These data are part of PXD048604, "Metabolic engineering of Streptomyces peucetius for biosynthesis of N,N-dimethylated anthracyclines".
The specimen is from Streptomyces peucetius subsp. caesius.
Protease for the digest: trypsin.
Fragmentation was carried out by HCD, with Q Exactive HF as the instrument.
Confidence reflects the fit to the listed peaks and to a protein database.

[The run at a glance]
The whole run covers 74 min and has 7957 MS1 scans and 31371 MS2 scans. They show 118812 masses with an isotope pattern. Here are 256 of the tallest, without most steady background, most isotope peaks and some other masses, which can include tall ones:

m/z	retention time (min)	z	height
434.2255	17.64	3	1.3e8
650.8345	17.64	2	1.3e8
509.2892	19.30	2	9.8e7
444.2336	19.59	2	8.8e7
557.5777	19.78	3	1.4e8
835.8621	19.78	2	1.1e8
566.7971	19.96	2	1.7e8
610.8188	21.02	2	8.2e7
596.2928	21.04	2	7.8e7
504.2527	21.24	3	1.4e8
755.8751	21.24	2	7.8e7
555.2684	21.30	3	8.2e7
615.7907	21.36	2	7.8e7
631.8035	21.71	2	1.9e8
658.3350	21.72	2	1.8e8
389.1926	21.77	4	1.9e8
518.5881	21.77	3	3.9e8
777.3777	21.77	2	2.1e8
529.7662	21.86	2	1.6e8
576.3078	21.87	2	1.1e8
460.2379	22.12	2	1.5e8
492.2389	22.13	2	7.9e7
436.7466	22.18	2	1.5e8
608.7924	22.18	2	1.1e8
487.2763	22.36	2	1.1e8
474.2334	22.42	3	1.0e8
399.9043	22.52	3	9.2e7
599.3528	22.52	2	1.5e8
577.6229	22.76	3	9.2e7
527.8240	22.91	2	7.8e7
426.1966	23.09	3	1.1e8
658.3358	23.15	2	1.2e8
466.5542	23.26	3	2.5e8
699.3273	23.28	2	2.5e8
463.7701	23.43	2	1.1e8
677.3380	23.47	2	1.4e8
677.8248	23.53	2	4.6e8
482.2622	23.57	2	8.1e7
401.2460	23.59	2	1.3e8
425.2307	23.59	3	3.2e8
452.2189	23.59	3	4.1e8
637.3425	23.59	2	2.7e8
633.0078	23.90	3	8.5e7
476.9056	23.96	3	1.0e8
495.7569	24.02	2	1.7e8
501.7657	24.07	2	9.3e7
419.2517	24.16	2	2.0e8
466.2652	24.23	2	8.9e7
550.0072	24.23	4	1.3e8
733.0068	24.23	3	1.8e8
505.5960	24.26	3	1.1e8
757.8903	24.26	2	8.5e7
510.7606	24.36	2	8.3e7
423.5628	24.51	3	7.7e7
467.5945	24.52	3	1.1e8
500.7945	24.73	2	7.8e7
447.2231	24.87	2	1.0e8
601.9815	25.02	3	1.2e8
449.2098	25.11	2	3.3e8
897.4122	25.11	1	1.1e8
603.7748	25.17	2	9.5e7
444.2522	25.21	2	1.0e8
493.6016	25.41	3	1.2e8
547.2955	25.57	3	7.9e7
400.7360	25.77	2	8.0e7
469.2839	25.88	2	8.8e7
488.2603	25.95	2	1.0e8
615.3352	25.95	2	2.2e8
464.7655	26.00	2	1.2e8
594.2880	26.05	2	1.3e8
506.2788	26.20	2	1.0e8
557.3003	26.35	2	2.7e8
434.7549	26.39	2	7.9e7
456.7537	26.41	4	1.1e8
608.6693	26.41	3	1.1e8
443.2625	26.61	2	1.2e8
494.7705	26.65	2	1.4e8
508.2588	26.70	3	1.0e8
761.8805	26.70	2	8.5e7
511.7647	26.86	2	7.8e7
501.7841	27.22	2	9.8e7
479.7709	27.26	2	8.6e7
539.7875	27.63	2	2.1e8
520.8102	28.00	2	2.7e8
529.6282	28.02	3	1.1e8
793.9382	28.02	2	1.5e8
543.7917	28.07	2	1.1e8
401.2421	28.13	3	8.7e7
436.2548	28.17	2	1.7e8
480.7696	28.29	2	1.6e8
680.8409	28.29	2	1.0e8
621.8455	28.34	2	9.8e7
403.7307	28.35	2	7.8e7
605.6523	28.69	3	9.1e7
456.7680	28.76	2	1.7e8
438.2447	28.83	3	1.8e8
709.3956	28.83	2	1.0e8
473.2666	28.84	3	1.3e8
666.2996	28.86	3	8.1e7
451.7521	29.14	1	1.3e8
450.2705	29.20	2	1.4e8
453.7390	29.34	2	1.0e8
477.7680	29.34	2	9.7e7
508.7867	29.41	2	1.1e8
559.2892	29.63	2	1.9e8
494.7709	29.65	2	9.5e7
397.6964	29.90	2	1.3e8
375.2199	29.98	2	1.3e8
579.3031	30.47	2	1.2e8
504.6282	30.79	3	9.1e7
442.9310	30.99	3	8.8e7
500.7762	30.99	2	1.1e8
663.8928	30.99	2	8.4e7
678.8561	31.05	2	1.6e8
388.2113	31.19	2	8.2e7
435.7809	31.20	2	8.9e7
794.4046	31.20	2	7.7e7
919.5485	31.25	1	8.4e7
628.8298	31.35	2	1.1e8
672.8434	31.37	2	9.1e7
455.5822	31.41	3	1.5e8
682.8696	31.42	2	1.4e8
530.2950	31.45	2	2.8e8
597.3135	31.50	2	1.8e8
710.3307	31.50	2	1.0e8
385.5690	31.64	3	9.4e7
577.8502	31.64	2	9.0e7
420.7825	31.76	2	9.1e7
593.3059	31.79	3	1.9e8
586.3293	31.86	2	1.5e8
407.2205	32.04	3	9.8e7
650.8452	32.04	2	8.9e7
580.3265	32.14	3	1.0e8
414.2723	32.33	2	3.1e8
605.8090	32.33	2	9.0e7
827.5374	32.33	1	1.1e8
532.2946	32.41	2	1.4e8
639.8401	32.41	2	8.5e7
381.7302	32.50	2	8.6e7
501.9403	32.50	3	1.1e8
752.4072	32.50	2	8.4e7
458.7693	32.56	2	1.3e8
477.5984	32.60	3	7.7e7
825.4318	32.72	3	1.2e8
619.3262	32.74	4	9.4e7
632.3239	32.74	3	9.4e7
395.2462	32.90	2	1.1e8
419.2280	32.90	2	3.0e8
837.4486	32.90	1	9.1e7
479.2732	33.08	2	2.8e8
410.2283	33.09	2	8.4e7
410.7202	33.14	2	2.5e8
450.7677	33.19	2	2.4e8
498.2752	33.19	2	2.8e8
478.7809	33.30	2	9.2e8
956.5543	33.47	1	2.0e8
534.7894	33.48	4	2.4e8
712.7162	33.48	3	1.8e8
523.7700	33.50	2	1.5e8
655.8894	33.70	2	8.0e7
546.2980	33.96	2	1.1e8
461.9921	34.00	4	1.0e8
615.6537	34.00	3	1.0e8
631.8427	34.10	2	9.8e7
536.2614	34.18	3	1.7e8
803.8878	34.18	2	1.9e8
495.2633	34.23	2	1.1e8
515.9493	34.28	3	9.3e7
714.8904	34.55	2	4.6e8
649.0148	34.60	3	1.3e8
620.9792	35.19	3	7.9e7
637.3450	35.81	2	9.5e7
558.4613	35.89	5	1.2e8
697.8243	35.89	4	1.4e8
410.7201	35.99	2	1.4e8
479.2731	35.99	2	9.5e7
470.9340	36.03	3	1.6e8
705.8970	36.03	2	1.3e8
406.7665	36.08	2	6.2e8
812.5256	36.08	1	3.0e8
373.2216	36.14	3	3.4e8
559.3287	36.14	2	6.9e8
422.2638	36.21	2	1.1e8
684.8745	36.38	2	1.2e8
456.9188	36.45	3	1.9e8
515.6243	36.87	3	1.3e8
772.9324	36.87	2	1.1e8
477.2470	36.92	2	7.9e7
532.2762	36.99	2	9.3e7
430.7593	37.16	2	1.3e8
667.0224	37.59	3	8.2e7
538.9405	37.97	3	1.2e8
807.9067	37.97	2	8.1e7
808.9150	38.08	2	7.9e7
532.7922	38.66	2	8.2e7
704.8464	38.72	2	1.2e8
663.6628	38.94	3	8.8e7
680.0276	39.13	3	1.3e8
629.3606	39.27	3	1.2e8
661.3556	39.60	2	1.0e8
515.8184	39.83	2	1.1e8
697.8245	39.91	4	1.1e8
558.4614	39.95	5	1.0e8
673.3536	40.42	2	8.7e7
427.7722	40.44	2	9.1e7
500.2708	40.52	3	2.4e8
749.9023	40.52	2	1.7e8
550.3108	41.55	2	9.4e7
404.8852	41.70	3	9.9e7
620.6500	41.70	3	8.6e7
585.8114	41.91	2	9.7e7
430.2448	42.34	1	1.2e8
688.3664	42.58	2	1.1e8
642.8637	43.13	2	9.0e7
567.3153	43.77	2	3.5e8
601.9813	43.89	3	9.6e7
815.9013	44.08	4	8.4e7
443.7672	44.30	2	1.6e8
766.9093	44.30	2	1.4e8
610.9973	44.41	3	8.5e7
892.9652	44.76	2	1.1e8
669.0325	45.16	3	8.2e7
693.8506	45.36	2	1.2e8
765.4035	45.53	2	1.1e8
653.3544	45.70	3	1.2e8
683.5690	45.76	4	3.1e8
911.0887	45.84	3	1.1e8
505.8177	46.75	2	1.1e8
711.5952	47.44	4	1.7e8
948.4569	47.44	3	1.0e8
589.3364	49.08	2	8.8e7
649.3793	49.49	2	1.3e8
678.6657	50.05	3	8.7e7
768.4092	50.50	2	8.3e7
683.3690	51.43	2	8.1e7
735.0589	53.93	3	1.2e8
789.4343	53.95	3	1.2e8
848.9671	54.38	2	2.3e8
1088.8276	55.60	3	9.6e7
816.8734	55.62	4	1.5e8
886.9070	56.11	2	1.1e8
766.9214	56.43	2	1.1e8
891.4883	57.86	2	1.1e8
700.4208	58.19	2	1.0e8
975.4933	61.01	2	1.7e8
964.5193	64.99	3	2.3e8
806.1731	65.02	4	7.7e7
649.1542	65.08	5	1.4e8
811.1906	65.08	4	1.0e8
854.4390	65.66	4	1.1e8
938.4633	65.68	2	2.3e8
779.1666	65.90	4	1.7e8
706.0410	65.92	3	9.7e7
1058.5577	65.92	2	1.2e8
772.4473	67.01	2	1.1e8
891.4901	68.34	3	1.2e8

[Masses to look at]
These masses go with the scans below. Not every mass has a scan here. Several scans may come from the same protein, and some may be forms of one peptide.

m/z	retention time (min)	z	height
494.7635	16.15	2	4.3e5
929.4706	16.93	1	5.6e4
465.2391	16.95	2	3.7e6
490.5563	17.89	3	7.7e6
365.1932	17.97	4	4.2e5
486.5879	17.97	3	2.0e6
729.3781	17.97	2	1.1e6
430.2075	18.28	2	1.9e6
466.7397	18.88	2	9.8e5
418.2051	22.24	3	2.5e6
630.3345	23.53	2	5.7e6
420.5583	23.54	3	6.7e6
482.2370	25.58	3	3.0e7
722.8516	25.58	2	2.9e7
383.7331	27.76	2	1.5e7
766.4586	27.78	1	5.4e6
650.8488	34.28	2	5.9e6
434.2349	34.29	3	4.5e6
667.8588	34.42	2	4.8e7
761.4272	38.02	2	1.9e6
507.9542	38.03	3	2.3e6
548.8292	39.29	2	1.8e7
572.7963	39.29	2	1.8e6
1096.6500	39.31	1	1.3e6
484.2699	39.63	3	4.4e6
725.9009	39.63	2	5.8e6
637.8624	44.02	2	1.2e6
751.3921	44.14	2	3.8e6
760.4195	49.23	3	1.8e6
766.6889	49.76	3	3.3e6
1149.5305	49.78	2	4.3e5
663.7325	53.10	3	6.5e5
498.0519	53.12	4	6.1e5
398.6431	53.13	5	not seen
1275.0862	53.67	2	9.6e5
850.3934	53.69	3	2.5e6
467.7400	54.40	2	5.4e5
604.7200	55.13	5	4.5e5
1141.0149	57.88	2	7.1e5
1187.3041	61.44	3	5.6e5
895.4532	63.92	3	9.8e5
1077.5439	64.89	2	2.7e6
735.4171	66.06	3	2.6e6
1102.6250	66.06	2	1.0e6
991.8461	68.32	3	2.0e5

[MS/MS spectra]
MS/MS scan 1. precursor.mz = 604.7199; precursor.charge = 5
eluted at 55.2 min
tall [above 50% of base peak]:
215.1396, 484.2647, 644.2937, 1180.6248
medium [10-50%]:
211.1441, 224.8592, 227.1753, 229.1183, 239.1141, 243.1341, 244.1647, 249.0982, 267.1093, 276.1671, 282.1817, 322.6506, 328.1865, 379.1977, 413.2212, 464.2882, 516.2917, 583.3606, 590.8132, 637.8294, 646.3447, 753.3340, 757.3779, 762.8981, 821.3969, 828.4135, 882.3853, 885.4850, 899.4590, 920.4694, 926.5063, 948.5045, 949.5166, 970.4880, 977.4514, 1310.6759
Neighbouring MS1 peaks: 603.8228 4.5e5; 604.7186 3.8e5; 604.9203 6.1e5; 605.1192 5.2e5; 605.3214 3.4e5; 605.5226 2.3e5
Proposed sequence: VVEIENMGHALPLAVHEPLAAAIC(+57.02)AHTR
Certainty: 90%
From: Rhodomycin D methylesterase DnrP (dnrP, Q54809)
Assigned peaks:
y2	276.17
y3	413.22
y4	484.26
y5	644.29
y5 2+	322.65
y6	757.38
y6 2+	379.20
y7	828.41
y8	899.46
y9	970.49
y11	1180.62
y11 2+	590.81
b3	328.19
b17 2+	920.47
b18 3+	646.34
internal-LP	211.14
internal-EI-CO	215.14
internal-VE	229.12
internal-HT	239.11
internal-EI	243.13
internal-HE-H2O	249.10
internal-HE	267.11
internal-ALP	282.18

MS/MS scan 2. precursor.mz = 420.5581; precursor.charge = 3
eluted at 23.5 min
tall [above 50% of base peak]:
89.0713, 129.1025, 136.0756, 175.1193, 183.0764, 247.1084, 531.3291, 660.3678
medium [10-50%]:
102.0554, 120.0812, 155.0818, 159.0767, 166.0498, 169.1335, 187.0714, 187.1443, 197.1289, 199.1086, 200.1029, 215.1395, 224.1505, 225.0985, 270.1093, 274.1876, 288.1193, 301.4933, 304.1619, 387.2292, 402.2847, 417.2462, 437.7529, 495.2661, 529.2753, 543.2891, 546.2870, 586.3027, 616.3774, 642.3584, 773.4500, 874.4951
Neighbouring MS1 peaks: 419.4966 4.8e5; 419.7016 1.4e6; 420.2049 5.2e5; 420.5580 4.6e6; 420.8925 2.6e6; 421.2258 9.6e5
Proposed sequence: AQADTLEEKVR
Certainty: 99%
Assigned peaks:
y1	175.12
y2	274.19
y3	402.28
y4	531.33
y5	660.37
y6	773.45
y6 2+	387.23
y7	874.50
y7 2+	437.75
y8 2+	495.27
b2	200.10
y5-H2O	642.36
y10-NH3 2+	586.30
b2-NH3	183.08
internal-AD-CO	159.08
internal-AD	187.07
internal-TL-CO	187.14
internal-TL-H2O	197.13
internal-TL	215.14
internal-ADT-H2O	270.11
internal-ADT	288.12
immonium E	102.06

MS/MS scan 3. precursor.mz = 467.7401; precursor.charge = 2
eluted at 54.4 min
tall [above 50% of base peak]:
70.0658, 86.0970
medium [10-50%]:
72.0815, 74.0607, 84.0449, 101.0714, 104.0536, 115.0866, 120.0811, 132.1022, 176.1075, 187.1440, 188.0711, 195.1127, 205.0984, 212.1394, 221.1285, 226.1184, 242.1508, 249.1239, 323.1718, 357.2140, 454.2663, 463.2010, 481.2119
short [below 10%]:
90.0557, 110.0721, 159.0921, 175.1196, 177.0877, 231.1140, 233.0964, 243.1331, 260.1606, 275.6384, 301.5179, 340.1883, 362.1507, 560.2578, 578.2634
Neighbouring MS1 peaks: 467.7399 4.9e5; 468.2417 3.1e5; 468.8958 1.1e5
Proposed sequence: FTMTPPQL
Certainty: 99%
Assigned peaks:
y1	132.10
y2	260.16
y3	357.21
y4	454.27
b2	249.12
b4	481.21
b5	578.26
y2-H2O	242.15
y2-NH3	243.13
y3-NH3	340.19
b2-H2O	231.11
b3-H2O	362.15
b4-H2O	463.20
b5-H2O	560.26
a2	221.13
internal-PP	195.11
internal-PQ	226.12
internal-TM	233.10
internal-PPQ	323.17
immonium P	70.07
immonium T	74.06
immonium Q-NH3	84.04
immonium L/I	86.10
immonium Q	101.07
immonium M	104.05
immonium F	120.08

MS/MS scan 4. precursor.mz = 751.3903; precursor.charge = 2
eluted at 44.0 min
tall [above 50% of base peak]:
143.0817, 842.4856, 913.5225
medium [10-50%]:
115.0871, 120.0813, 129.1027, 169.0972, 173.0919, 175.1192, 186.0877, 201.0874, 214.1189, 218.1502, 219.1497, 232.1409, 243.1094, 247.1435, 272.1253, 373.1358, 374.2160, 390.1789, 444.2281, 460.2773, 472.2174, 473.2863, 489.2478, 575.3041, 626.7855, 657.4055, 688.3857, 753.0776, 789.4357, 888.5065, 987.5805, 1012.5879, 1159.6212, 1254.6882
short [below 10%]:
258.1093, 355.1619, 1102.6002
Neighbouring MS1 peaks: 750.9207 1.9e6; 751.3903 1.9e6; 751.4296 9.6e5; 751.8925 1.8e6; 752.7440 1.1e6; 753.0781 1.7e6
Proposed sequence: AAAEGDVVTIDLEAK
Certainty: 99%
Assigned peaks:
y2	218.15
y4	460.28
y5	575.30
y6	688.39
y7	789.44
y8	888.51
y9	987.58
y10	1102.60
y11	1159.62
b2	143.08
b3	214.12
y1-H2O	129.10
a2	115.09
internal-AEG	258.11
internal-AAE	272.13
internal-AEGD	373.14

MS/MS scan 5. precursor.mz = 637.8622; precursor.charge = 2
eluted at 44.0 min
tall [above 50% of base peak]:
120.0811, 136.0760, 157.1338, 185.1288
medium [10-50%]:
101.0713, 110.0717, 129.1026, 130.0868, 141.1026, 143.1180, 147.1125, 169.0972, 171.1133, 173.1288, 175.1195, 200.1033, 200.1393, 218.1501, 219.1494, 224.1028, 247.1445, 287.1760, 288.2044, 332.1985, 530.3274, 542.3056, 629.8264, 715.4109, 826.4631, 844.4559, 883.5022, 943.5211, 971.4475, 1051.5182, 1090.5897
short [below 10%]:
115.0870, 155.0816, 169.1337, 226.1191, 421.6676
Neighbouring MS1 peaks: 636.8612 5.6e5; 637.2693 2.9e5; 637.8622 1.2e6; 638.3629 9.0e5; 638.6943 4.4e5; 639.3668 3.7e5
Proposed sequence: AIFVENAAQLAK
Certainty: 99%
From: AMP-dependent synthetase/ligase (OGH68_11060, A0ABY6IHH5)
Assigned peaks:
y1	147.11
y2	218.15
y5	530.33
y7	715.41
y8	844.46
y9	943.52
y10	1090.59
b2	185.13
b3	332.20
y1-H2O	129.10
y1-NH3	130.09
y2-H2O	200.14
a2	157.13
internal-AQ	200.10
internal-FV-CO	219.15
internal-FV	247.14
immonium Q	101.07
immonium F	120.08

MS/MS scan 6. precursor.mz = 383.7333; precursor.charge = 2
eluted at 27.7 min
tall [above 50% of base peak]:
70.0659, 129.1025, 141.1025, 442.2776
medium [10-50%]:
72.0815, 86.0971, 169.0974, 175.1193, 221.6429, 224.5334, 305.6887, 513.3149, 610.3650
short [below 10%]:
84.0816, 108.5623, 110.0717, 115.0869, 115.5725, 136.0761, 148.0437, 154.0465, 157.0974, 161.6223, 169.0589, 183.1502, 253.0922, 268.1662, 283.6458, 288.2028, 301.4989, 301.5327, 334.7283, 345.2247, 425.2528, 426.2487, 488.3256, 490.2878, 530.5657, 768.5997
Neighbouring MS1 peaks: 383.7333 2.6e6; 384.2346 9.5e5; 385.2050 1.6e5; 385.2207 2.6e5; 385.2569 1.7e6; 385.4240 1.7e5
Proposed sequence: GVPAPGLR
Certainty: 99%
Assigned peaks:
y1	175.12
y2	288.20
y3	345.22
y4	442.28
y4 2+	221.64
y5	513.31
y6	610.37
y6 2+	305.69
b2	157.10
y4-NH3	425.25
a2	129.10
internal-PA-CO	141.10
internal-PA	169.10
internal-VPA	268.17
immonium P	70.07
immonium V	72.08
immonium L/I	86.10

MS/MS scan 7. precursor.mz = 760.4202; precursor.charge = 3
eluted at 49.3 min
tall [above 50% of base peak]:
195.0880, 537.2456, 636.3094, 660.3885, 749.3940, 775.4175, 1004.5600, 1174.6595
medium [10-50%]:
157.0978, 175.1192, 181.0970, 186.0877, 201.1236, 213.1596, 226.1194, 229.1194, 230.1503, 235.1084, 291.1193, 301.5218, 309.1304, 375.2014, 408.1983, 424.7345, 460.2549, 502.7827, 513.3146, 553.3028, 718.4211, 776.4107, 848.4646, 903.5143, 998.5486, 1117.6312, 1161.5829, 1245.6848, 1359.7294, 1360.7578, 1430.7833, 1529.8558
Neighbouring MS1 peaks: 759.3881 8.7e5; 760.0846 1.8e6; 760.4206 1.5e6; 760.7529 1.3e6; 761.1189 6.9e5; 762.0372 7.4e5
Proposed sequence: HGNVEVLVANAGITKDQLLMR selected as M+1
Certainty: 99%
From: 3-oxoacyl-[acyl-carrier-protein] reductase (fabG, A0ABY6I601)
Assigned peaks:
y1	175.12
y5	660.39
y6	775.42
y7	903.51
y8	1004.56
y8 2+	502.78
y9	1117.63
y10	1174.66
y11	1245.68
y12	1359.73
y13	1430.78
y14	1529.86
b2	195.09
b3	309.13
b4	408.20
b5	537.25
b6	636.31
b7	749.39
b7 2+	375.20
b8	848.46
b8 2+	424.73
b9 2+	460.25
b12	1161.58
b3-H2O	291.12
internal-AN	186.09
internal-VE-CO	201.12
internal-VL	213.16
internal-VE	229.12
internal-TK	230.15

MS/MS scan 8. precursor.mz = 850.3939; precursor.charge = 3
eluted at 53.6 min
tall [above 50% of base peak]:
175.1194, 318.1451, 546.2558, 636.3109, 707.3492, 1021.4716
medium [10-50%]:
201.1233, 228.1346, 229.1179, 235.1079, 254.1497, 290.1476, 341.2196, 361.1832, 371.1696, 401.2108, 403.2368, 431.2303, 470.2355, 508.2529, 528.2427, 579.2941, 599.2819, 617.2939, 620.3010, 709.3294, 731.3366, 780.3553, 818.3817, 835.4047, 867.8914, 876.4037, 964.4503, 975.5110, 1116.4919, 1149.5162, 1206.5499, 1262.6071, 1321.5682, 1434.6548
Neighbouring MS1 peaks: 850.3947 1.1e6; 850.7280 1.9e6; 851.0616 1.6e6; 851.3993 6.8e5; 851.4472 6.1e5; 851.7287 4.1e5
Proposed sequence: ATVESFYPGYLDGQGEQAGAFADR
Certainty: 99%
Assigned peaks:
y1	175.12
y2	290.15
y3	361.18
y4	508.25
y5	579.29
y6	636.31
y7	707.35
y8	835.40
y9	964.45
y10	1021.47
y12	1206.55
y13	1321.57
y14	1434.65
y17 2+	876.40
y8-NH3	818.38
y17-NH3 2+	867.89
b3-H2O	254.15
b6-H2O	617.29
b7-H2O	780.36
internal-TV	201.12
internal-VE	229.12
internal-SF	235.11
internal-YPG	318.15
internal-PGYL	431.23
internal-PGYLD	546.26

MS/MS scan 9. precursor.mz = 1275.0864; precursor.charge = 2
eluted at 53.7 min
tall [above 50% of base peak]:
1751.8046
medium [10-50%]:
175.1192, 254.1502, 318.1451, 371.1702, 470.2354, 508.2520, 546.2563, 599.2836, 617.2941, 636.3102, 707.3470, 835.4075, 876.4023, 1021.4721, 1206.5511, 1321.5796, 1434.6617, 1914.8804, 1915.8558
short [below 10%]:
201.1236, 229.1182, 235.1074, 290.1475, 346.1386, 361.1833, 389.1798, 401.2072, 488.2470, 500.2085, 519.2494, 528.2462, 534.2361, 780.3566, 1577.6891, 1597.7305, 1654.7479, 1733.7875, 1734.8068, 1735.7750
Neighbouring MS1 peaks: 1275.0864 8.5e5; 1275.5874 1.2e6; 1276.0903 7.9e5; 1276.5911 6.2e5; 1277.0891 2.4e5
The same neutral mass as scan 8, in a different charge state and at about the same time. Recurring here: scan 8's y6, y7, y8, y10, y12, y13, y14 and y17 2+.
Proposed sequence: ATVESFYPGYLDGQGEQAGAFADR
Certainty: 99%
Assigned peaks:
y1	175.12
y2	290.15
y3	361.18
y4	508.25
y6	636.31
y7	707.35
y8	835.41
y10	1021.47
y12	1206.55
y13	1321.58
y14	1434.66
y15	1597.73
y16	1654.75
y17	1751.80
y17 2+	876.40
y18	1914.88
b4	401.21
y17-H2O	1733.79
b3-H2O	254.15
b6-H2O	617.29
b7-H2O	780.36
internal-TV	201.12
internal-VE	229.12
internal-SF	235.11
internal-YPG	318.15
internal-PGYLD	546.26

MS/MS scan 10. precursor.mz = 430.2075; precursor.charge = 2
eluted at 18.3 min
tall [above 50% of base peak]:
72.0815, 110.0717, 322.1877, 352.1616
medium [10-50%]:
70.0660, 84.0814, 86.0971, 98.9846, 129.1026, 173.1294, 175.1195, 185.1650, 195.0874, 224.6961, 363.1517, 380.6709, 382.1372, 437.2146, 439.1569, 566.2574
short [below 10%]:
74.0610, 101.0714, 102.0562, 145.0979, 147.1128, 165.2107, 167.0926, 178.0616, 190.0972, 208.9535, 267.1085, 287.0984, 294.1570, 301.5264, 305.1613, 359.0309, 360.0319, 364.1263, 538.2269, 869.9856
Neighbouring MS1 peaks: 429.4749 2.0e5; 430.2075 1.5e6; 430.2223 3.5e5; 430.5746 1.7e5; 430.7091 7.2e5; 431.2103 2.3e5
Proposed sequence: VGHEDFR
Certainty: 99%
Assigned peaks:
y1	175.12
y2	322.19
y3	437.21
y4	566.26
y5 2+	352.16
y6 2+	380.67
b3	294.16
b5	538.23
y2-NH3	305.16
a2	129.10
internal-GH-CO	167.09
internal-GH	195.09
internal-HE	267.11
internal-HED-H2O	364.13
internal-HED	382.14
internal-GHED	439.16
immonium V	72.08
immonium E	102.06
immonium H	110.07

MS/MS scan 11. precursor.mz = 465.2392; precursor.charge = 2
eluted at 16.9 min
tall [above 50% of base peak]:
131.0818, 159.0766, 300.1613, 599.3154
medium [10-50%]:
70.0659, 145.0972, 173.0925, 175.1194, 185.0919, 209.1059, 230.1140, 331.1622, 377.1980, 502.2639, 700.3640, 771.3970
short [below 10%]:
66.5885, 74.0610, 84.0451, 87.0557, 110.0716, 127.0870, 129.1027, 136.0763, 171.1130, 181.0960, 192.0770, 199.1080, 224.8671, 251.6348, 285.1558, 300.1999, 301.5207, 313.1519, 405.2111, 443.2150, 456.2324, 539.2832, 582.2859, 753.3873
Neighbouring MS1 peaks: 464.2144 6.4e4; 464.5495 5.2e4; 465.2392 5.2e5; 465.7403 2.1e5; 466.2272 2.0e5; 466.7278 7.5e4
Proposed sequence: SAATPPTER
Certainty: 99%
Assigned peaks:
y1	175.12
y3	405.21
y4	502.26
y4 2+	251.63
y5	599.32
y5 2+	300.16
y6	700.36
y7	771.40
b2	159.08
b3	230.11
b4	331.16
y5-NH3	582.29
y7-H2O	753.39
y7-H2O 2+	377.20
b4-H2O	313.15
a2	131.08
prec-H2O 2+	456.23
internal-AT-CO	145.10
internal-TP-CO	171.11
internal-AT	173.09
internal-TP-H2O	181.10
internal-TP	199.11
immonium P	70.07
immonium T	74.06
immonium E-H2O	84.05

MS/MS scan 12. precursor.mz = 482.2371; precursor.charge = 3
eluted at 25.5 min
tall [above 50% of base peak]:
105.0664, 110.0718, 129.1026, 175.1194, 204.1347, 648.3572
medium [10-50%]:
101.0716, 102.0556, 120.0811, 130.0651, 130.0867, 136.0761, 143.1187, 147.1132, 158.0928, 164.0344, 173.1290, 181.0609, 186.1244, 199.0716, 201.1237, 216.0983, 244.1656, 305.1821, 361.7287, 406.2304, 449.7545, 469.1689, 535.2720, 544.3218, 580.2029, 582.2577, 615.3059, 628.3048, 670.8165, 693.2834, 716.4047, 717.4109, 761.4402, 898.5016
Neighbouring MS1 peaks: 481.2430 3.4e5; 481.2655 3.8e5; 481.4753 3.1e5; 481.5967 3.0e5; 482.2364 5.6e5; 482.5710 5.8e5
Proposed sequence: SQDSEHLLETTGK
Certainty: 99%
Assigned peaks:
y1	147.11
y2	204.13
y3	305.18
y4	406.23
y5	535.27
y6	648.36
y7	761.44
y8	898.50
y8 2+	449.75
y11 2+	615.31
b2	216.10
y1-H2O	129.10
y1-NH3	130.09
y2-H2O	186.12
y12-NH3 2+	670.82
b2-NH3	199.07
internal-DSEH	469.17
immonium Q	101.07
immonium E	102.06
immonium H	110.07

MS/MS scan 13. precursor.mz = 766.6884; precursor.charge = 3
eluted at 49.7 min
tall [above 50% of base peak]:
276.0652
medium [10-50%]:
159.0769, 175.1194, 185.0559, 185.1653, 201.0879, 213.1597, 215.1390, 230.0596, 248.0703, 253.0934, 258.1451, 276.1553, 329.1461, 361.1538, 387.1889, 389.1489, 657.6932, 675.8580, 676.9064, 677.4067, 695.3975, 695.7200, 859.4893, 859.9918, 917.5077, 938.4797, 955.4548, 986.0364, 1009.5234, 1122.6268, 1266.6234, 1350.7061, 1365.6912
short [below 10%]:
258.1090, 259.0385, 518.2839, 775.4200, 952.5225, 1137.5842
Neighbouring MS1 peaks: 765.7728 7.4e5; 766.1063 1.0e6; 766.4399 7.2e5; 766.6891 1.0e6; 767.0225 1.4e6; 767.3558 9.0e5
Proposed sequence: C(+57.02)DITDAEQVEQAYKEIEEK
Certainty: 99%
From: 3-oxoacyl-[acyl-carrier-protein] reductase (fabG, A0ABY6I601)
Assigned peaks:
y2	276.16
y4	518.28
y6	775.42
y7	938.48
y8	1009.52
y9	1137.58
y10	1266.62
y11	1365.69
y16 2+	955.45
b2	276.07
b3	389.15
y2-H2O	258.15
y3-H2O	387.19
a2	248.07
a3	361.15
internal-AE	201.09
internal-IT	215.14
internal-EQ	258.11
internal-AEQ	329.15

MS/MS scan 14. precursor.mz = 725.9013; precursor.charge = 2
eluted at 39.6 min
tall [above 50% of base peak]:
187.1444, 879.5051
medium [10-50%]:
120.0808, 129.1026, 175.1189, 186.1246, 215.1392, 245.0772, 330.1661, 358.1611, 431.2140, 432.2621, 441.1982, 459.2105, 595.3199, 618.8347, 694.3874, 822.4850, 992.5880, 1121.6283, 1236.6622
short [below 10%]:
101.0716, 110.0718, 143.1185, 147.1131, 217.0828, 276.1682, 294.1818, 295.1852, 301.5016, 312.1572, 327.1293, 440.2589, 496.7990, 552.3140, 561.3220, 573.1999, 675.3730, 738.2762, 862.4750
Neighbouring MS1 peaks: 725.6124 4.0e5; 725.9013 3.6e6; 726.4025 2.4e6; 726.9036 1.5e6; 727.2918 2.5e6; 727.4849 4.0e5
Proposed sequence: TLDEIGKVYGVTR
Certainty: 99%
From: RNA polymerase sigma factor SigA (sigA, A0ABY6ID11)
Assigned peaks:
y1	175.12
y2	276.17
y4	432.26
y5	595.32
y6	694.39
y7	822.49
y8	879.51
y8 2+	440.26
y9	992.59
y9 2+	496.80
y10	1121.63
y10 2+	561.32
y11	1236.66
y11 2+	618.83
y12 2+	675.37
b2	215.14
b3	330.17
b4	459.21
y8-NH3	862.48
y10-H2O 2+	552.31
b3-H2O	312.16
b4-H2O	441.20
a2	187.14
a4	431.21
internal-GK	186.12
internal-DE-CO	217.08
internal-DE	245.08
internal-LDE	358.16

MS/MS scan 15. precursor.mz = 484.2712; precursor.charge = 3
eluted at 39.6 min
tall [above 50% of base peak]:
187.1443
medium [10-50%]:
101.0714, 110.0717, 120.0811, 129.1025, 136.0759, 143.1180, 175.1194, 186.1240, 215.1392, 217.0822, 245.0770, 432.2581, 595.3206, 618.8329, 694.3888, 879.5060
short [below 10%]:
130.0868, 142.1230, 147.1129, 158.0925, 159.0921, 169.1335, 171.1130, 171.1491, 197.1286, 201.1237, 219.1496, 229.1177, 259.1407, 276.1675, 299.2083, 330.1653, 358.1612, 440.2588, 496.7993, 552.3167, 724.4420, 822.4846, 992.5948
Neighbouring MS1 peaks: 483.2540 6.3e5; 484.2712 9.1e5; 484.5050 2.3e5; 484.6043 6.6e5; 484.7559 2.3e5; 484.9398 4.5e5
Same neutral mass as scan 14, in a different charge state and at about the same time. The peaks in common include scan 14's y5, y6, y7, y8, y8 2+, y9, y9 2+ and y11 2+.
Proposed sequence: TLDEIGKVYGVTR
Certainty: 99%
From: RNA polymerase sigma factor SigA (sigA, A0ABY6ID11)
Assigned peaks:
y1	175.12
y2	276.17
y4	432.26
y5	595.32
y6	694.39
y7	822.48
y8	879.51
y8 2+	440.26
y9	992.59
y9 2+	496.80
y11 2+	618.83
b2	215.14
b3	330.17
y1-NH3	158.09
y2-NH3	259.14
y10-H2O 2+	552.32
b2-H2O	197.13
a2	187.14
internal-IG-CO	143.12
internal-IG	171.11
internal-GK	186.12
internal-VT	201.12
internal-DE-CO	217.08
internal-LD	229.12
internal-DE	245.08
internal-IGK	299.21
internal-LDE	358.16
immonium Y	136.08

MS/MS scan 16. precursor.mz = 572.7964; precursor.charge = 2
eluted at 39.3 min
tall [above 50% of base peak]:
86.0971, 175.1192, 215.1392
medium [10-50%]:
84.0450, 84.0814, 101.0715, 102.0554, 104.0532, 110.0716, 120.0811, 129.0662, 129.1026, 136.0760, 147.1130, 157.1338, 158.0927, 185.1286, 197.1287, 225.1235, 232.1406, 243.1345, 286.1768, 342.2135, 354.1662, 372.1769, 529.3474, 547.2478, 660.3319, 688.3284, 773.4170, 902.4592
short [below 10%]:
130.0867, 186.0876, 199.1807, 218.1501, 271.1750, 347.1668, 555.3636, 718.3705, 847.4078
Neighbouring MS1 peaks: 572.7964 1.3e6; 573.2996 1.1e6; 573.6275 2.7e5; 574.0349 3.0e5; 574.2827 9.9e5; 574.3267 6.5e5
Proposed sequence: ELEIIAEDGR
Certainty: 99%
From: RNA polymerase sigma factor SigA (sigA, A0ABY6ID11)
Assigned peaks:
y1	175.12
y2	232.14
y3	347.17
y5	547.25
y6	660.33
y7	773.42
y8	902.46
b2	243.13
b3	372.18
y1-NH3	158.09
b2-H2O	225.12
b3-H2O	354.17
a1	102.06
a2	215.14
internal-IA-CO	157.13
internal-IA	185.13
immonium E-H2O	84.05
immonium L/I	86.10

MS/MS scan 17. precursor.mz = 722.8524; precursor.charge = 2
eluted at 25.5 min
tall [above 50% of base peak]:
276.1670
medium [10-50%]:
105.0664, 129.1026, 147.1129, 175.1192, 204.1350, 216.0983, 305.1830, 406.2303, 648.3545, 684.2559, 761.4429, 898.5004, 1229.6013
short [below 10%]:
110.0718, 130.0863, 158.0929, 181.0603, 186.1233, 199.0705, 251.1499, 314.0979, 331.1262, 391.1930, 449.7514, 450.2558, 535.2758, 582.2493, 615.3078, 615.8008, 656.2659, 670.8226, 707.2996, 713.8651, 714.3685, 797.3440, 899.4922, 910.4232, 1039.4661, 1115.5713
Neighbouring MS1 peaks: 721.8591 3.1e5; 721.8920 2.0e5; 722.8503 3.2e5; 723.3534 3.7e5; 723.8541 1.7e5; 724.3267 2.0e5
Same neutral mass as scan 12, in a different charge state and at about the same time. Shared peaks include that scan's y3, y4, y5, y6, y7, y8, y8 2+ and y11 2+.
Proposed sequence: SQDSEHLLETTGK
Certainty: 99%
Assigned peaks:
y1	147.11
y2	204.14
y3	305.18
y4	406.23
y5	535.28
y6	648.35
y7	761.44
y8	898.50
y8 2+	449.75
y11	1229.60
y11 2+	615.31
b2	216.10
b3	331.13
b6	684.26
b7	797.34
b8	910.42
b9	1039.47
y1-H2O	129.10
y1-NH3	130.09
y2-H2O	186.12
y12-NH3 2+	670.82
b2-NH3	199.07
b3-NH3	314.10
a6	656.27
internal-HL	251.15
immonium H	110.07
y8 2+ M+1	450.26

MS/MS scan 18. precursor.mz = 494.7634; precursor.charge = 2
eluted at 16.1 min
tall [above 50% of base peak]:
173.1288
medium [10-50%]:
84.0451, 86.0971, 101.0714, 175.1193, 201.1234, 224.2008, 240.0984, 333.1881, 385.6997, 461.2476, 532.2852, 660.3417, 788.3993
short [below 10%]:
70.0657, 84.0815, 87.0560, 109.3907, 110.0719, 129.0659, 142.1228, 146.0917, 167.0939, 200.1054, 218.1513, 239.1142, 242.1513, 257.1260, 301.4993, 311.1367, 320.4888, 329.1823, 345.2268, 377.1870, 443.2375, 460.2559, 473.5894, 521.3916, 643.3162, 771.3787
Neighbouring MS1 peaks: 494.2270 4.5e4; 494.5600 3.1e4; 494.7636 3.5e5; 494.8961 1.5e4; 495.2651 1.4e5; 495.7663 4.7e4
Proposed sequence: SLQQAQGTR
Certainty: 99%
Assigned peaks:
y1	175.12
y3	333.19
y4	461.25
y5	532.29
y6	660.34
y7	788.40
b2	201.12
b3	329.18
y4-H2O	443.24
y6-NH3	643.32
y7-NH3	771.38
y7-H2O 2+	385.70
a2	173.13
internal-LQ	242.15
internal-QQ	257.13
immonium Q-NH3	84.05
immonium L/I	86.10
immonium Q	101.07

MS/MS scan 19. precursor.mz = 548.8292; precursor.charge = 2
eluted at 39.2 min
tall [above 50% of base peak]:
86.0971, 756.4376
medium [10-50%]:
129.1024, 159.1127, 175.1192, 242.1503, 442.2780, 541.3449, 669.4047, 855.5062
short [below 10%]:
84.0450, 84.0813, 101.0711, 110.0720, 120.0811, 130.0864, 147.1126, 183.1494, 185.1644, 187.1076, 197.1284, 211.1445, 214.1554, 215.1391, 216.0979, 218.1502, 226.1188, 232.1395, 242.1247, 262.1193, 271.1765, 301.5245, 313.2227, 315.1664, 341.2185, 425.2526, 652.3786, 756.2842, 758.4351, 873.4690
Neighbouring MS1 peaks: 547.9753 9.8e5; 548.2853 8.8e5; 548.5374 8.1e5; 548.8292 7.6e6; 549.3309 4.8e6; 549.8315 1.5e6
Proposed sequence: AGIVSQVPLGR
Certainty: 99%
From: 3-oxoacyl-[acyl-carrier-protein] reductase (fabG, A0ABY6I601)
Assigned peaks:
y1	175.12
y2	232.14
y4	442.28
y5	541.34
y5 2+	271.18
y6	669.40
y7	756.44
y8	855.51
b3	242.15
b4	341.22
y4-NH3	425.25
y6-NH3	652.38
a2	101.07
a3	214.16
a4	313.22
internal-VS-CO	159.11
internal-PL-CO	183.15
internal-VS	187.11
internal-VP	197.13
internal-PL	211.14
internal-SQ	216.10
internal-VSQ	315.17
immonium Q-NH3	84.05
immonium L/I	86.10

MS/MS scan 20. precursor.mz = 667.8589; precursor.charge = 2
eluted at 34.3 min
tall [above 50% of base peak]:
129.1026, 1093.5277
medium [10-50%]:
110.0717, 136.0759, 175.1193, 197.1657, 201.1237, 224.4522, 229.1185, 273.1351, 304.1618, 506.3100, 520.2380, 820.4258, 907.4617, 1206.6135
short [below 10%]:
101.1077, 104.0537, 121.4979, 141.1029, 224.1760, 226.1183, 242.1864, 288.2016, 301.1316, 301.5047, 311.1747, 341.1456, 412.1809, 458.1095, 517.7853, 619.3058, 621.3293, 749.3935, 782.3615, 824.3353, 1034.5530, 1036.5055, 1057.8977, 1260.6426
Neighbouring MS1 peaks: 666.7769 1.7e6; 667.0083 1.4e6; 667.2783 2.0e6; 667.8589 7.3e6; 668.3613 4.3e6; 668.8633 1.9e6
Proposed sequence: KLGESAQDFALR
Certainty: 85%
Also possible: KIGESAQDFALR, 15%
Assigned peaks, assuming the first:
y1	175.12
y2	288.20
y4	506.31
y5	621.33
y6	749.39
y7	820.43
y8	907.46
y9	1036.51
y10	1093.53
y11	1206.61
b2	242.19
b2-H2O	224.18
a1	101.11

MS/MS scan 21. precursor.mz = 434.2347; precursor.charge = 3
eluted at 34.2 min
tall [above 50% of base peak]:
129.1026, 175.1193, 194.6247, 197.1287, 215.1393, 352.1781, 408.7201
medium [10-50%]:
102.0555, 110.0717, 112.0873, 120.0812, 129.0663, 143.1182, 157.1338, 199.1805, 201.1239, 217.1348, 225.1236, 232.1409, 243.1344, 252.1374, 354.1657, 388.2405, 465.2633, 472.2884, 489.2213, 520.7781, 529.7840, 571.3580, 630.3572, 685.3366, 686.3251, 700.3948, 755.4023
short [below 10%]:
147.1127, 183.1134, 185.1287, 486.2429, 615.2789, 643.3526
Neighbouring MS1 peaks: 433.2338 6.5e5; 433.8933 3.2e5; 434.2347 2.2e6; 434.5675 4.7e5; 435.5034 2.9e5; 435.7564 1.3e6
Compared with scan 16, this peptide measures about 156.10 Da heavier. The peaks in common include scan 16's b2 and y1. Shifted by that mass: that scan's y2 to 388.24 (y3 here).
Proposed sequence: ELEIIAEDGRR
Certainty: 99%
From: RNA polymerase sigma factor SigA (sigA, A0ABY6ID11)
Assigned peaks:
y1	175.12
y3	388.24
y3 2+	194.62
y4 2+	252.14
y6 2+	352.18
y7 2+	408.72
y8 2+	465.26
y9 2+	529.78
b2	243.13
y4-NH3	486.24
y6-H2O	685.34
y6-NH3	686.33
y9-H2O 2+	520.78
b2-H2O	225.12
b3-H2O	354.17
a1	102.06
a2	215.14
internal-IA-CO	157.13
internal-IA	185.13
immonium R-NH3	112.09

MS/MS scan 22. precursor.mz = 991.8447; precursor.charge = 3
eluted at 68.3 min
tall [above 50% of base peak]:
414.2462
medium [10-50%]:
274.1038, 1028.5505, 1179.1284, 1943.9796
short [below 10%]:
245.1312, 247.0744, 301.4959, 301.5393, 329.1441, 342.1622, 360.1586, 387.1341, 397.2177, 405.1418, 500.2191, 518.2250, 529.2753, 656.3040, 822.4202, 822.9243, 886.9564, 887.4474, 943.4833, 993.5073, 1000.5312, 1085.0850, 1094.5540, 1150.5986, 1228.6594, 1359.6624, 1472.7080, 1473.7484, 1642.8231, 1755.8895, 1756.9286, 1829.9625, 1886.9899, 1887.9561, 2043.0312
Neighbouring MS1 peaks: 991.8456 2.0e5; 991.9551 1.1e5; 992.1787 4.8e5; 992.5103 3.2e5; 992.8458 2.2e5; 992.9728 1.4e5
Proposed sequence: SADMLVGMLGILEAGGAYLPLRTDDPAAR
Certainty: 90%
Assigned peaks:
y4	414.25
y5	529.28
y16 2+	822.42
y17 2+	886.96
y18 2+	943.48
y20 2+	1028.55
y21 2+	1085.09
y22 2+	1150.60
y23 2+	1179.13
y24 2+	1228.66
b3	274.10
b4	405.14
b5	518.23
y4-NH3	397.22
y10-NH3	1094.55
y17-NH3	1755.89
b4-H2O	387.13
b5-H2O	500.22
b7-H2O	656.30
internal-ML	245.13
internal-DM	247.07
internal-DML	360.16
y16 2+ M+1	822.92

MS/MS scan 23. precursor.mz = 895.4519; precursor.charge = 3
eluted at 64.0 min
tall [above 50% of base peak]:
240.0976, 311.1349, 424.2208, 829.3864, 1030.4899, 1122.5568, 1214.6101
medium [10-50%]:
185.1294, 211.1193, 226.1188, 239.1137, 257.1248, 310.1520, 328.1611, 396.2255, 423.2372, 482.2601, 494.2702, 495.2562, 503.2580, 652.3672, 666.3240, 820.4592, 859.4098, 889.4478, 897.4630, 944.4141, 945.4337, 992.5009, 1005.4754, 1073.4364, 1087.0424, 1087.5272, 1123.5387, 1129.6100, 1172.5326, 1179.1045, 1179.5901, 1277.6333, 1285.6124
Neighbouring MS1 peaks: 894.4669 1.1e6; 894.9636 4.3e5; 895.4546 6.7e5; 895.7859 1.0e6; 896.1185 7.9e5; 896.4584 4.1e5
Proposed sequence: QQAIALGLGDRFELVEDYYAAADR
Certainty: 99%
Assigned peaks:
y5	503.26
y6	666.32
y7	829.39
y8	944.41
y9	1073.44
y10	1172.53
y11	1285.61
y14 2+	859.41
y16 2+	945.43
y18 2+	1030.49
y19 2+	1087.04
y20 2+	1122.56
y21 2+	1179.10
y22 2+	1214.61
b2	257.12
b3	328.16
b2-H2O	239.11
b2-NH3	240.10
b3-H2O	310.15
b3-NH3	311.13
b4-H2O	423.24
b4-NH3	424.22
b5-H2O	494.27
b5-NH3	495.26
prec-H2O 3+	889.45
internal-AI	185.13

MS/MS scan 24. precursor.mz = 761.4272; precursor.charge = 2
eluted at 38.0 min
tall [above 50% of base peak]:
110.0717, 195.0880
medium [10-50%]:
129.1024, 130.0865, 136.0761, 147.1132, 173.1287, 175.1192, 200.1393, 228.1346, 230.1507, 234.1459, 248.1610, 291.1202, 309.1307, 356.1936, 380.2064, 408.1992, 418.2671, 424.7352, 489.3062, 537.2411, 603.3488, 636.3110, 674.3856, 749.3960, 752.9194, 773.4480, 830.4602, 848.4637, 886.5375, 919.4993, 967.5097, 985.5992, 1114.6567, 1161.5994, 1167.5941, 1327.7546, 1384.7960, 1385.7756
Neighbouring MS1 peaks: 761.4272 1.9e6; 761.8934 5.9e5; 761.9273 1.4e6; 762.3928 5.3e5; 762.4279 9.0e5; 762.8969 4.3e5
Proposed sequence: HGNVEVLVANAGITK
Certainty: 99%
From: 3-oxoacyl-[acyl-carrier-protein] reductase (fabG, A0ABY6I601)
Assigned peaks:
y1	147.11
y2	248.16
y4	418.27
y5	489.31
y6	603.35
y7	674.39
y8	773.45
y9	886.54
y10	985.60
y11	1114.66
y13	1327.75
y14	1384.80
b2	195.09
b3	309.13
b4	408.20
b5	537.24
b6	636.31
b7	749.40
b8	848.46
b8 2+	424.74
b9	919.50
b12	1161.60
y1-H2O	129.10
y1-NH3	130.09
y2-H2O	230.15
b3-H2O	291.12
b8-H2O	830.46
a4	380.21
prec-NH3 2+	752.92
internal-VANA	356.19
immonium H	110.07

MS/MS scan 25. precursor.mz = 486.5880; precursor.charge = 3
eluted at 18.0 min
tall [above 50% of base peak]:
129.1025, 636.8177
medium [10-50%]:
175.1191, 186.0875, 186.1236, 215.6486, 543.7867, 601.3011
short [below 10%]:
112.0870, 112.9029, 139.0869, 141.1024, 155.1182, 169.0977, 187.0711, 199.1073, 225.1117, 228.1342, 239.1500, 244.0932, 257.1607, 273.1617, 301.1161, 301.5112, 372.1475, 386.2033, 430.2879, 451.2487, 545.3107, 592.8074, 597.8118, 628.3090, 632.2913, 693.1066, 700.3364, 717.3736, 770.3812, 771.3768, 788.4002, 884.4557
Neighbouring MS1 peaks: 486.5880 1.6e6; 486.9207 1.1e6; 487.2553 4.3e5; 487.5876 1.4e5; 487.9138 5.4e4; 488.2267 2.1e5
Proposed sequence: GKADGQIAGDDVRR
Certainty: 99%
From: RNA polymerase sigma factor SigA (sigA, A0ABY6ID11)
Assigned peaks:
y1	175.12
y3	430.29
y3 2+	215.65
y4	545.31
y4 2+	273.16
y7	788.40
y8 2+	451.25
y10 2+	543.79
y11 2+	601.30
y12 2+	636.82
b2	186.12
b3	257.16
y6-NH3	700.34
y7-NH3	771.38
y8-NH3	884.46
y12-NH3 2+	628.31
b2-NH3	169.10
b3-H2O	239.15
internal-GQ	186.09
internal-AD	187.07
internal-ADG	244.09
internal-DGQ	301.12
immonium R-NH3	112.09

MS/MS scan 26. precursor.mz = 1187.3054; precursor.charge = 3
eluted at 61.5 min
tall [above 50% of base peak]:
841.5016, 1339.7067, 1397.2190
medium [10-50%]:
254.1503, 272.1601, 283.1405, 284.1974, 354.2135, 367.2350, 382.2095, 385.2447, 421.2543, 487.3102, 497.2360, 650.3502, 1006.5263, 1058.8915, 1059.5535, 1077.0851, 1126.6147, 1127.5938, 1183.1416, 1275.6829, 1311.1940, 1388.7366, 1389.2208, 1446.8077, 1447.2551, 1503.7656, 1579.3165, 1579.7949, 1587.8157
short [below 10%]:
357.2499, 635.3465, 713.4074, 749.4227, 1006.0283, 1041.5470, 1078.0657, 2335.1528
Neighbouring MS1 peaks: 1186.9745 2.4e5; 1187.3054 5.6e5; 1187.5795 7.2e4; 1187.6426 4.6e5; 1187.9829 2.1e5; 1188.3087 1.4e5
Proposed sequence: no confident match

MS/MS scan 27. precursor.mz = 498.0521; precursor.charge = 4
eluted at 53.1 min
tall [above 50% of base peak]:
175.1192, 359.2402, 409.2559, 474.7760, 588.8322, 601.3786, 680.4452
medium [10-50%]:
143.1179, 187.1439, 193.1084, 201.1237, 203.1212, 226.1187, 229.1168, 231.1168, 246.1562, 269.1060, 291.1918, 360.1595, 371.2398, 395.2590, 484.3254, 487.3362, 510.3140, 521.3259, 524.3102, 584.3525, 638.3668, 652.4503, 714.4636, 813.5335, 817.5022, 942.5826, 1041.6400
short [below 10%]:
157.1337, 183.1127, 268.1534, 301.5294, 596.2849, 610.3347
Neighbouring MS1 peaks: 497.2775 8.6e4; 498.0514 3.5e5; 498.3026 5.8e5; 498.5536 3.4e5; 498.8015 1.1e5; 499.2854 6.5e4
Proposed sequence: TIRIPVHMVEVINKLAR
Certainty: 99%
From: RNA polymerase sigma factor SigA (sigA, A0ABY6ID11)
Assigned peaks:
y1	175.12
y2	246.16
y3	359.24
y4	487.34
y5	601.38
y6	714.46
y7	813.53
y8	942.58
y9	1041.64
y9 2+	521.33
b3	371.24
b4	484.33
b5 2+	291.19
b6	680.45
b7	817.50
b7 2+	409.26
b8 2+	474.78
b9 2+	524.31
b10 2+	588.83
b11 2+	638.37
y5-NH3	584.35
a2	187.14
a6	652.45
internal-VE-CO	201.12
internal-MV-CO	203.12
internal-VE	229.12
internal-MV	231.12
internal-HM	269.11
internal-MVE	360.16

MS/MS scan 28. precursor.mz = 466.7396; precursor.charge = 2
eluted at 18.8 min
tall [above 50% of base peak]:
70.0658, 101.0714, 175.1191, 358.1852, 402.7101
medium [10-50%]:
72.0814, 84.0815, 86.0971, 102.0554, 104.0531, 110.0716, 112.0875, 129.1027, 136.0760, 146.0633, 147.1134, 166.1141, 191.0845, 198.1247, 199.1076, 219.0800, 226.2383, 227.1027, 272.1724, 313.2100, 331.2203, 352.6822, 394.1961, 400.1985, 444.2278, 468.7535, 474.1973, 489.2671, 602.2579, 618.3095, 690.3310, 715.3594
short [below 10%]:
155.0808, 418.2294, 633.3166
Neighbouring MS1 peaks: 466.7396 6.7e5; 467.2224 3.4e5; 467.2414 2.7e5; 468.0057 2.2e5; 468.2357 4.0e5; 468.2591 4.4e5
Proposed sequence: unidentified

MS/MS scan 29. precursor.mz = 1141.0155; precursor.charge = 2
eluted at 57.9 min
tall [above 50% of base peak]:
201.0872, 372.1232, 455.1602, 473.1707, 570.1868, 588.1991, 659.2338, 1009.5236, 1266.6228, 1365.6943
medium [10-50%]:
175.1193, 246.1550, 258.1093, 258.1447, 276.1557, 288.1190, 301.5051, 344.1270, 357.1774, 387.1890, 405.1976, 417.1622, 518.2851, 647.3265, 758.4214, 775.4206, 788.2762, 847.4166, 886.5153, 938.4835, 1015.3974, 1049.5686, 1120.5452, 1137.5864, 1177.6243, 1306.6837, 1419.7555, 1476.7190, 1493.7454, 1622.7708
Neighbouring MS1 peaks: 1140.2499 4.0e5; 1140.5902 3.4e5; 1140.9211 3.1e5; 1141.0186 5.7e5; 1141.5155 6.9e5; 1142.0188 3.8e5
Compared with scan 13, this peptide measures about 17.03 Da lighter. Shared peaks include scan 13's y2, y4, y6, y7, y8, y9, y10 and y11. Shifted by that mass: scan 13's b3 to 372.12.
Proposed sequence: C(+39.99)DITDAEQVEQAYKEIEEK
Certainty: 70%
From: 3-oxoacyl-[acyl-carrier-protein] reductase (fabG, A0ABY6I601), if the peptide is right
Assigned peaks:
y2	276.16
y3	405.20
y4	518.29
y5	647.33
y6	775.42
y7	938.48
y8	1009.52
y9	1137.59
y10	1266.62
y11	1365.69
y12	1493.75
y13	1622.77
y14 2+	847.42
b3	372.12
b4	473.17
b5	588.20
b6	659.23
b7	788.28
b9	1015.40
y2-H2O	258.14
y3-H2O	387.19
y9-NH3	1120.55
y12-NH3	1476.72
b4-H2O	455.16
b5-H2O	570.19
a3	344.13
internal-AE	201.09
internal-EQ	258.11
internal-TDA	288.12
internal-EQV	357.18
internal-TDAE	417.16

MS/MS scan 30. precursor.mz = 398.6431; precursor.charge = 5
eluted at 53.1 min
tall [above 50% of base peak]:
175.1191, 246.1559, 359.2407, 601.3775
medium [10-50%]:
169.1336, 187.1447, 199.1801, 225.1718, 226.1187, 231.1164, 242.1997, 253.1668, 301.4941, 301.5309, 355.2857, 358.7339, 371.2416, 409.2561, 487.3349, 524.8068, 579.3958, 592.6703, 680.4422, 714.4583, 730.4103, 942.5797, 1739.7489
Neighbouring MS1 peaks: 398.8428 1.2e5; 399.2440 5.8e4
Same neutral mass as scan 27, at another charge and at about the same time. Recurring here: scan 27's b7 2+, y1, y2, y3, y4, y5, y6 and y8.
Proposed sequence: TIRIPVHMVEVINKLAR
Certainty: 99%
From: RNA polymerase sigma factor SigA (sigA, A0ABY6ID11)
Assigned peaks:
y1	175.12
y2	246.16
y3	359.24
y4	487.33
y5	601.38
y6	714.46
y8	942.58
b3	371.24
b6	680.44
b7 2+	409.26
a2	187.14
internal-MV	231.12

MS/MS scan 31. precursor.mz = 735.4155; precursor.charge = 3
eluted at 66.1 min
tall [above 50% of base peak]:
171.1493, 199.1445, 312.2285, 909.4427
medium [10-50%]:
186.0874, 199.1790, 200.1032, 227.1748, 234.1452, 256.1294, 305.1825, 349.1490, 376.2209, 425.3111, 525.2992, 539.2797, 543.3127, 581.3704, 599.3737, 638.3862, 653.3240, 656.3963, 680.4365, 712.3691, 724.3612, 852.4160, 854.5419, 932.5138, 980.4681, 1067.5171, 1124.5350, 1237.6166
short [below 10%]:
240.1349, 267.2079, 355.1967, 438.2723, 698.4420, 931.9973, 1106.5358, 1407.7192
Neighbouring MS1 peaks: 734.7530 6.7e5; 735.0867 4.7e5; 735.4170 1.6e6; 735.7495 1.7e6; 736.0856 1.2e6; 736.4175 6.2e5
Proposed sequence: VVLISSVVGLLGSAGQANYAASK
Certainty: 99%
From: 3-oxoacyl-[acyl-carrier-protein] reductase (fabG, A0ABY6I601)
Assigned peaks:
y2	234.15
y3	305.18
y4	376.22
y5	539.28
y6	653.32
y7	724.36
y8	852.42
y9	909.44
y10	980.47
y11	1067.52
y12	1124.54
y13	1237.62
y15	1407.72
b2	199.14
b3	312.23
b4	425.31
b6	599.37
b7	698.44
b9	854.54
y12-H2O	1106.54
b6-H2O	581.37
b7-H2O	680.44
a2	171.15
internal-GQ	186.09
internal-LI-CO	199.18
internal-QA	200.10
internal-LI	227.17
internal-ANY	349.15

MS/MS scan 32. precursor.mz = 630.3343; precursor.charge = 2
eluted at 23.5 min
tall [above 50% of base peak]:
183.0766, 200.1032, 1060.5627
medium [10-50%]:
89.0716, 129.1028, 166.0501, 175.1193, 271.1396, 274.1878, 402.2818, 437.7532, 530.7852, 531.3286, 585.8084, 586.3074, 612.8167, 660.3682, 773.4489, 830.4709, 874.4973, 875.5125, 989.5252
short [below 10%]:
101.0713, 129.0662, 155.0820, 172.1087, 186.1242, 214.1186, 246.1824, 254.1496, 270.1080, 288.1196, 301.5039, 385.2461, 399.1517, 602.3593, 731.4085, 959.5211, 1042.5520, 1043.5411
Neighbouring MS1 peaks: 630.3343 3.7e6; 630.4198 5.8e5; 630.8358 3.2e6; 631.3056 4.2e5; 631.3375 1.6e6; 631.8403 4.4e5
The same neutral mass as scan 2, in a different charge state and at about the same time. The peaks in common include scan 2's y1, y2, y3, y4, y5, y6, y7 and y7 2+.
Proposed sequence: AQADTLEEKVR
Certainty: 99%
Assigned peaks:
y1	175.12
y2	274.19
y3	402.28
y4	531.33
y5	660.37
y6	773.45
y7	874.50
y7 2+	437.75
y8	989.53
y9	1060.56
y9 2+	530.79
b2	200.10
b3	271.14
y9-H2O	1042.55
y9-NH3	1043.54
y10-H2O 2+	585.81
y10-NH3 2+	586.31
b2-NH3	183.08
a2	172.11
internal-ADT-H2O	270.11
internal-ADT	288.12
immonium Q	101.07

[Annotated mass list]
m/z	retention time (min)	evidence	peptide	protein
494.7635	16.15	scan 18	SLQQAQGTR	-
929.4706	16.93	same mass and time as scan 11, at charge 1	SAATPPTER	-
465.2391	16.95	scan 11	SAATPPTER	-
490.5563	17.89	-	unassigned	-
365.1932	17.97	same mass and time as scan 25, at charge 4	GKADGQIAGDDVRR	sigA
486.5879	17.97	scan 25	GKADGQIAGDDVRR	sigA
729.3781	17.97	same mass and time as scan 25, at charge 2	GKADGQIAGDDVRR	sigA
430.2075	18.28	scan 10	VGHEDFR	-
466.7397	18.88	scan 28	unassigned	-
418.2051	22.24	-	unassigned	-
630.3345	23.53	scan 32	AQADTLEEKVR	-
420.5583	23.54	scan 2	AQADTLEEKVR	-
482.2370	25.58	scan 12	SQDSEHLLETTGK	-
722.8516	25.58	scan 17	SQDSEHLLETTGK	-
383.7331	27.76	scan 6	GVPAPGLR	-
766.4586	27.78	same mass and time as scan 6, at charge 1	GVPAPGLR	-
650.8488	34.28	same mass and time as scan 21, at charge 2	ELEIIAEDGRR	sigA
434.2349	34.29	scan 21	ELEIIAEDGRR	sigA
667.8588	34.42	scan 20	KLGESAQDFALR	-
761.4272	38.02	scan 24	HGNVEVLVANAGITK	fabG
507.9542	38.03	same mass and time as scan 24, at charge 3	HGNVEVLVANAGITK	fabG
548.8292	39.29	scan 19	AGIVSQVPLGR	fabG
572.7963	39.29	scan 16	ELEIIAEDGR	sigA
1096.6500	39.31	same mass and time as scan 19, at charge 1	AGIVSQVPLGR	fabG
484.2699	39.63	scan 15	TLDEIGKVYGVTR	sigA
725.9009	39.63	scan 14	TLDEIGKVYGVTR	sigA
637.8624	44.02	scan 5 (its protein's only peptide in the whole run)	AIFVENAAQLAK	AMP-dependent synthetase/ligase (A0ABY6IHH5) (rests on one peptide)
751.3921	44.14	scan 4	AAAEGDVVTIDLEAK	-
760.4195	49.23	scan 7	HGNVEVLVANAGITKDQLLMR selected as M+1	fabG
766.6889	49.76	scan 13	C(+57.02)DITDAEQVEQAYKEIEEK	fabG
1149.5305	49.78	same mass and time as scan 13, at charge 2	C(+57.02)DITDAEQVEQAYKEIEEK	fabG
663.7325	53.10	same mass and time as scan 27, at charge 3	TIRIPVHMVEVINKLAR	sigA
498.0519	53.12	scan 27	TIRIPVHMVEVINKLAR	sigA
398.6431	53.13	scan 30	TIRIPVHMVEVINKLAR	sigA
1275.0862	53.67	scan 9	ATVESFYPGYLDGQGEQAGAFADR	-
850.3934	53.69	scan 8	ATVESFYPGYLDGQGEQAGAFADR	-
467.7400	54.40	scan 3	FTMTPPQL	-
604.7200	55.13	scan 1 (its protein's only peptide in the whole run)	VVEIENMGHALPLAVHEPLAAAIC(+57.02)AHTR	dnrP (rests on one peptide)
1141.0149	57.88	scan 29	C(+39.99)DITDAEQVEQAYKEIEEK (uncertain)	fabG, if the peptide is right
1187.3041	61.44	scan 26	unassigned	-
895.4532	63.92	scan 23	QQAIALGLGDRFELVEDYYAAADR	-
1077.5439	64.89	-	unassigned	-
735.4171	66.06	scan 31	VVLISSVVGLLGSAGQANYAASK	fabG
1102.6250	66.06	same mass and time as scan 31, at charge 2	VVLISSVVGLLGSAGQANYAASK	fabG
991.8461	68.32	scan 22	SADMLVGMLGILEAGGAYLPLRTDDPAAR	-

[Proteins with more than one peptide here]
- Scans 7, 13, 19, 24 and 31: 5 peptides of 3-oxoacyl-[acyl-carrier-protein] reductase (fabG, A0ABY6I601). These scans cover residues 52-91, 127-149 and 192-202 of its 239 residues. Scan 29 may belong here too.
- Scans 14, 15, 16, 21, 25, 27 and 30: 5 peptides of RNA polymerase sigma factor SigA (sigA, A0ABY6ID11). These scans cover residues 26-39, 270-280, 355-371 and 478-490 of its 518 residues.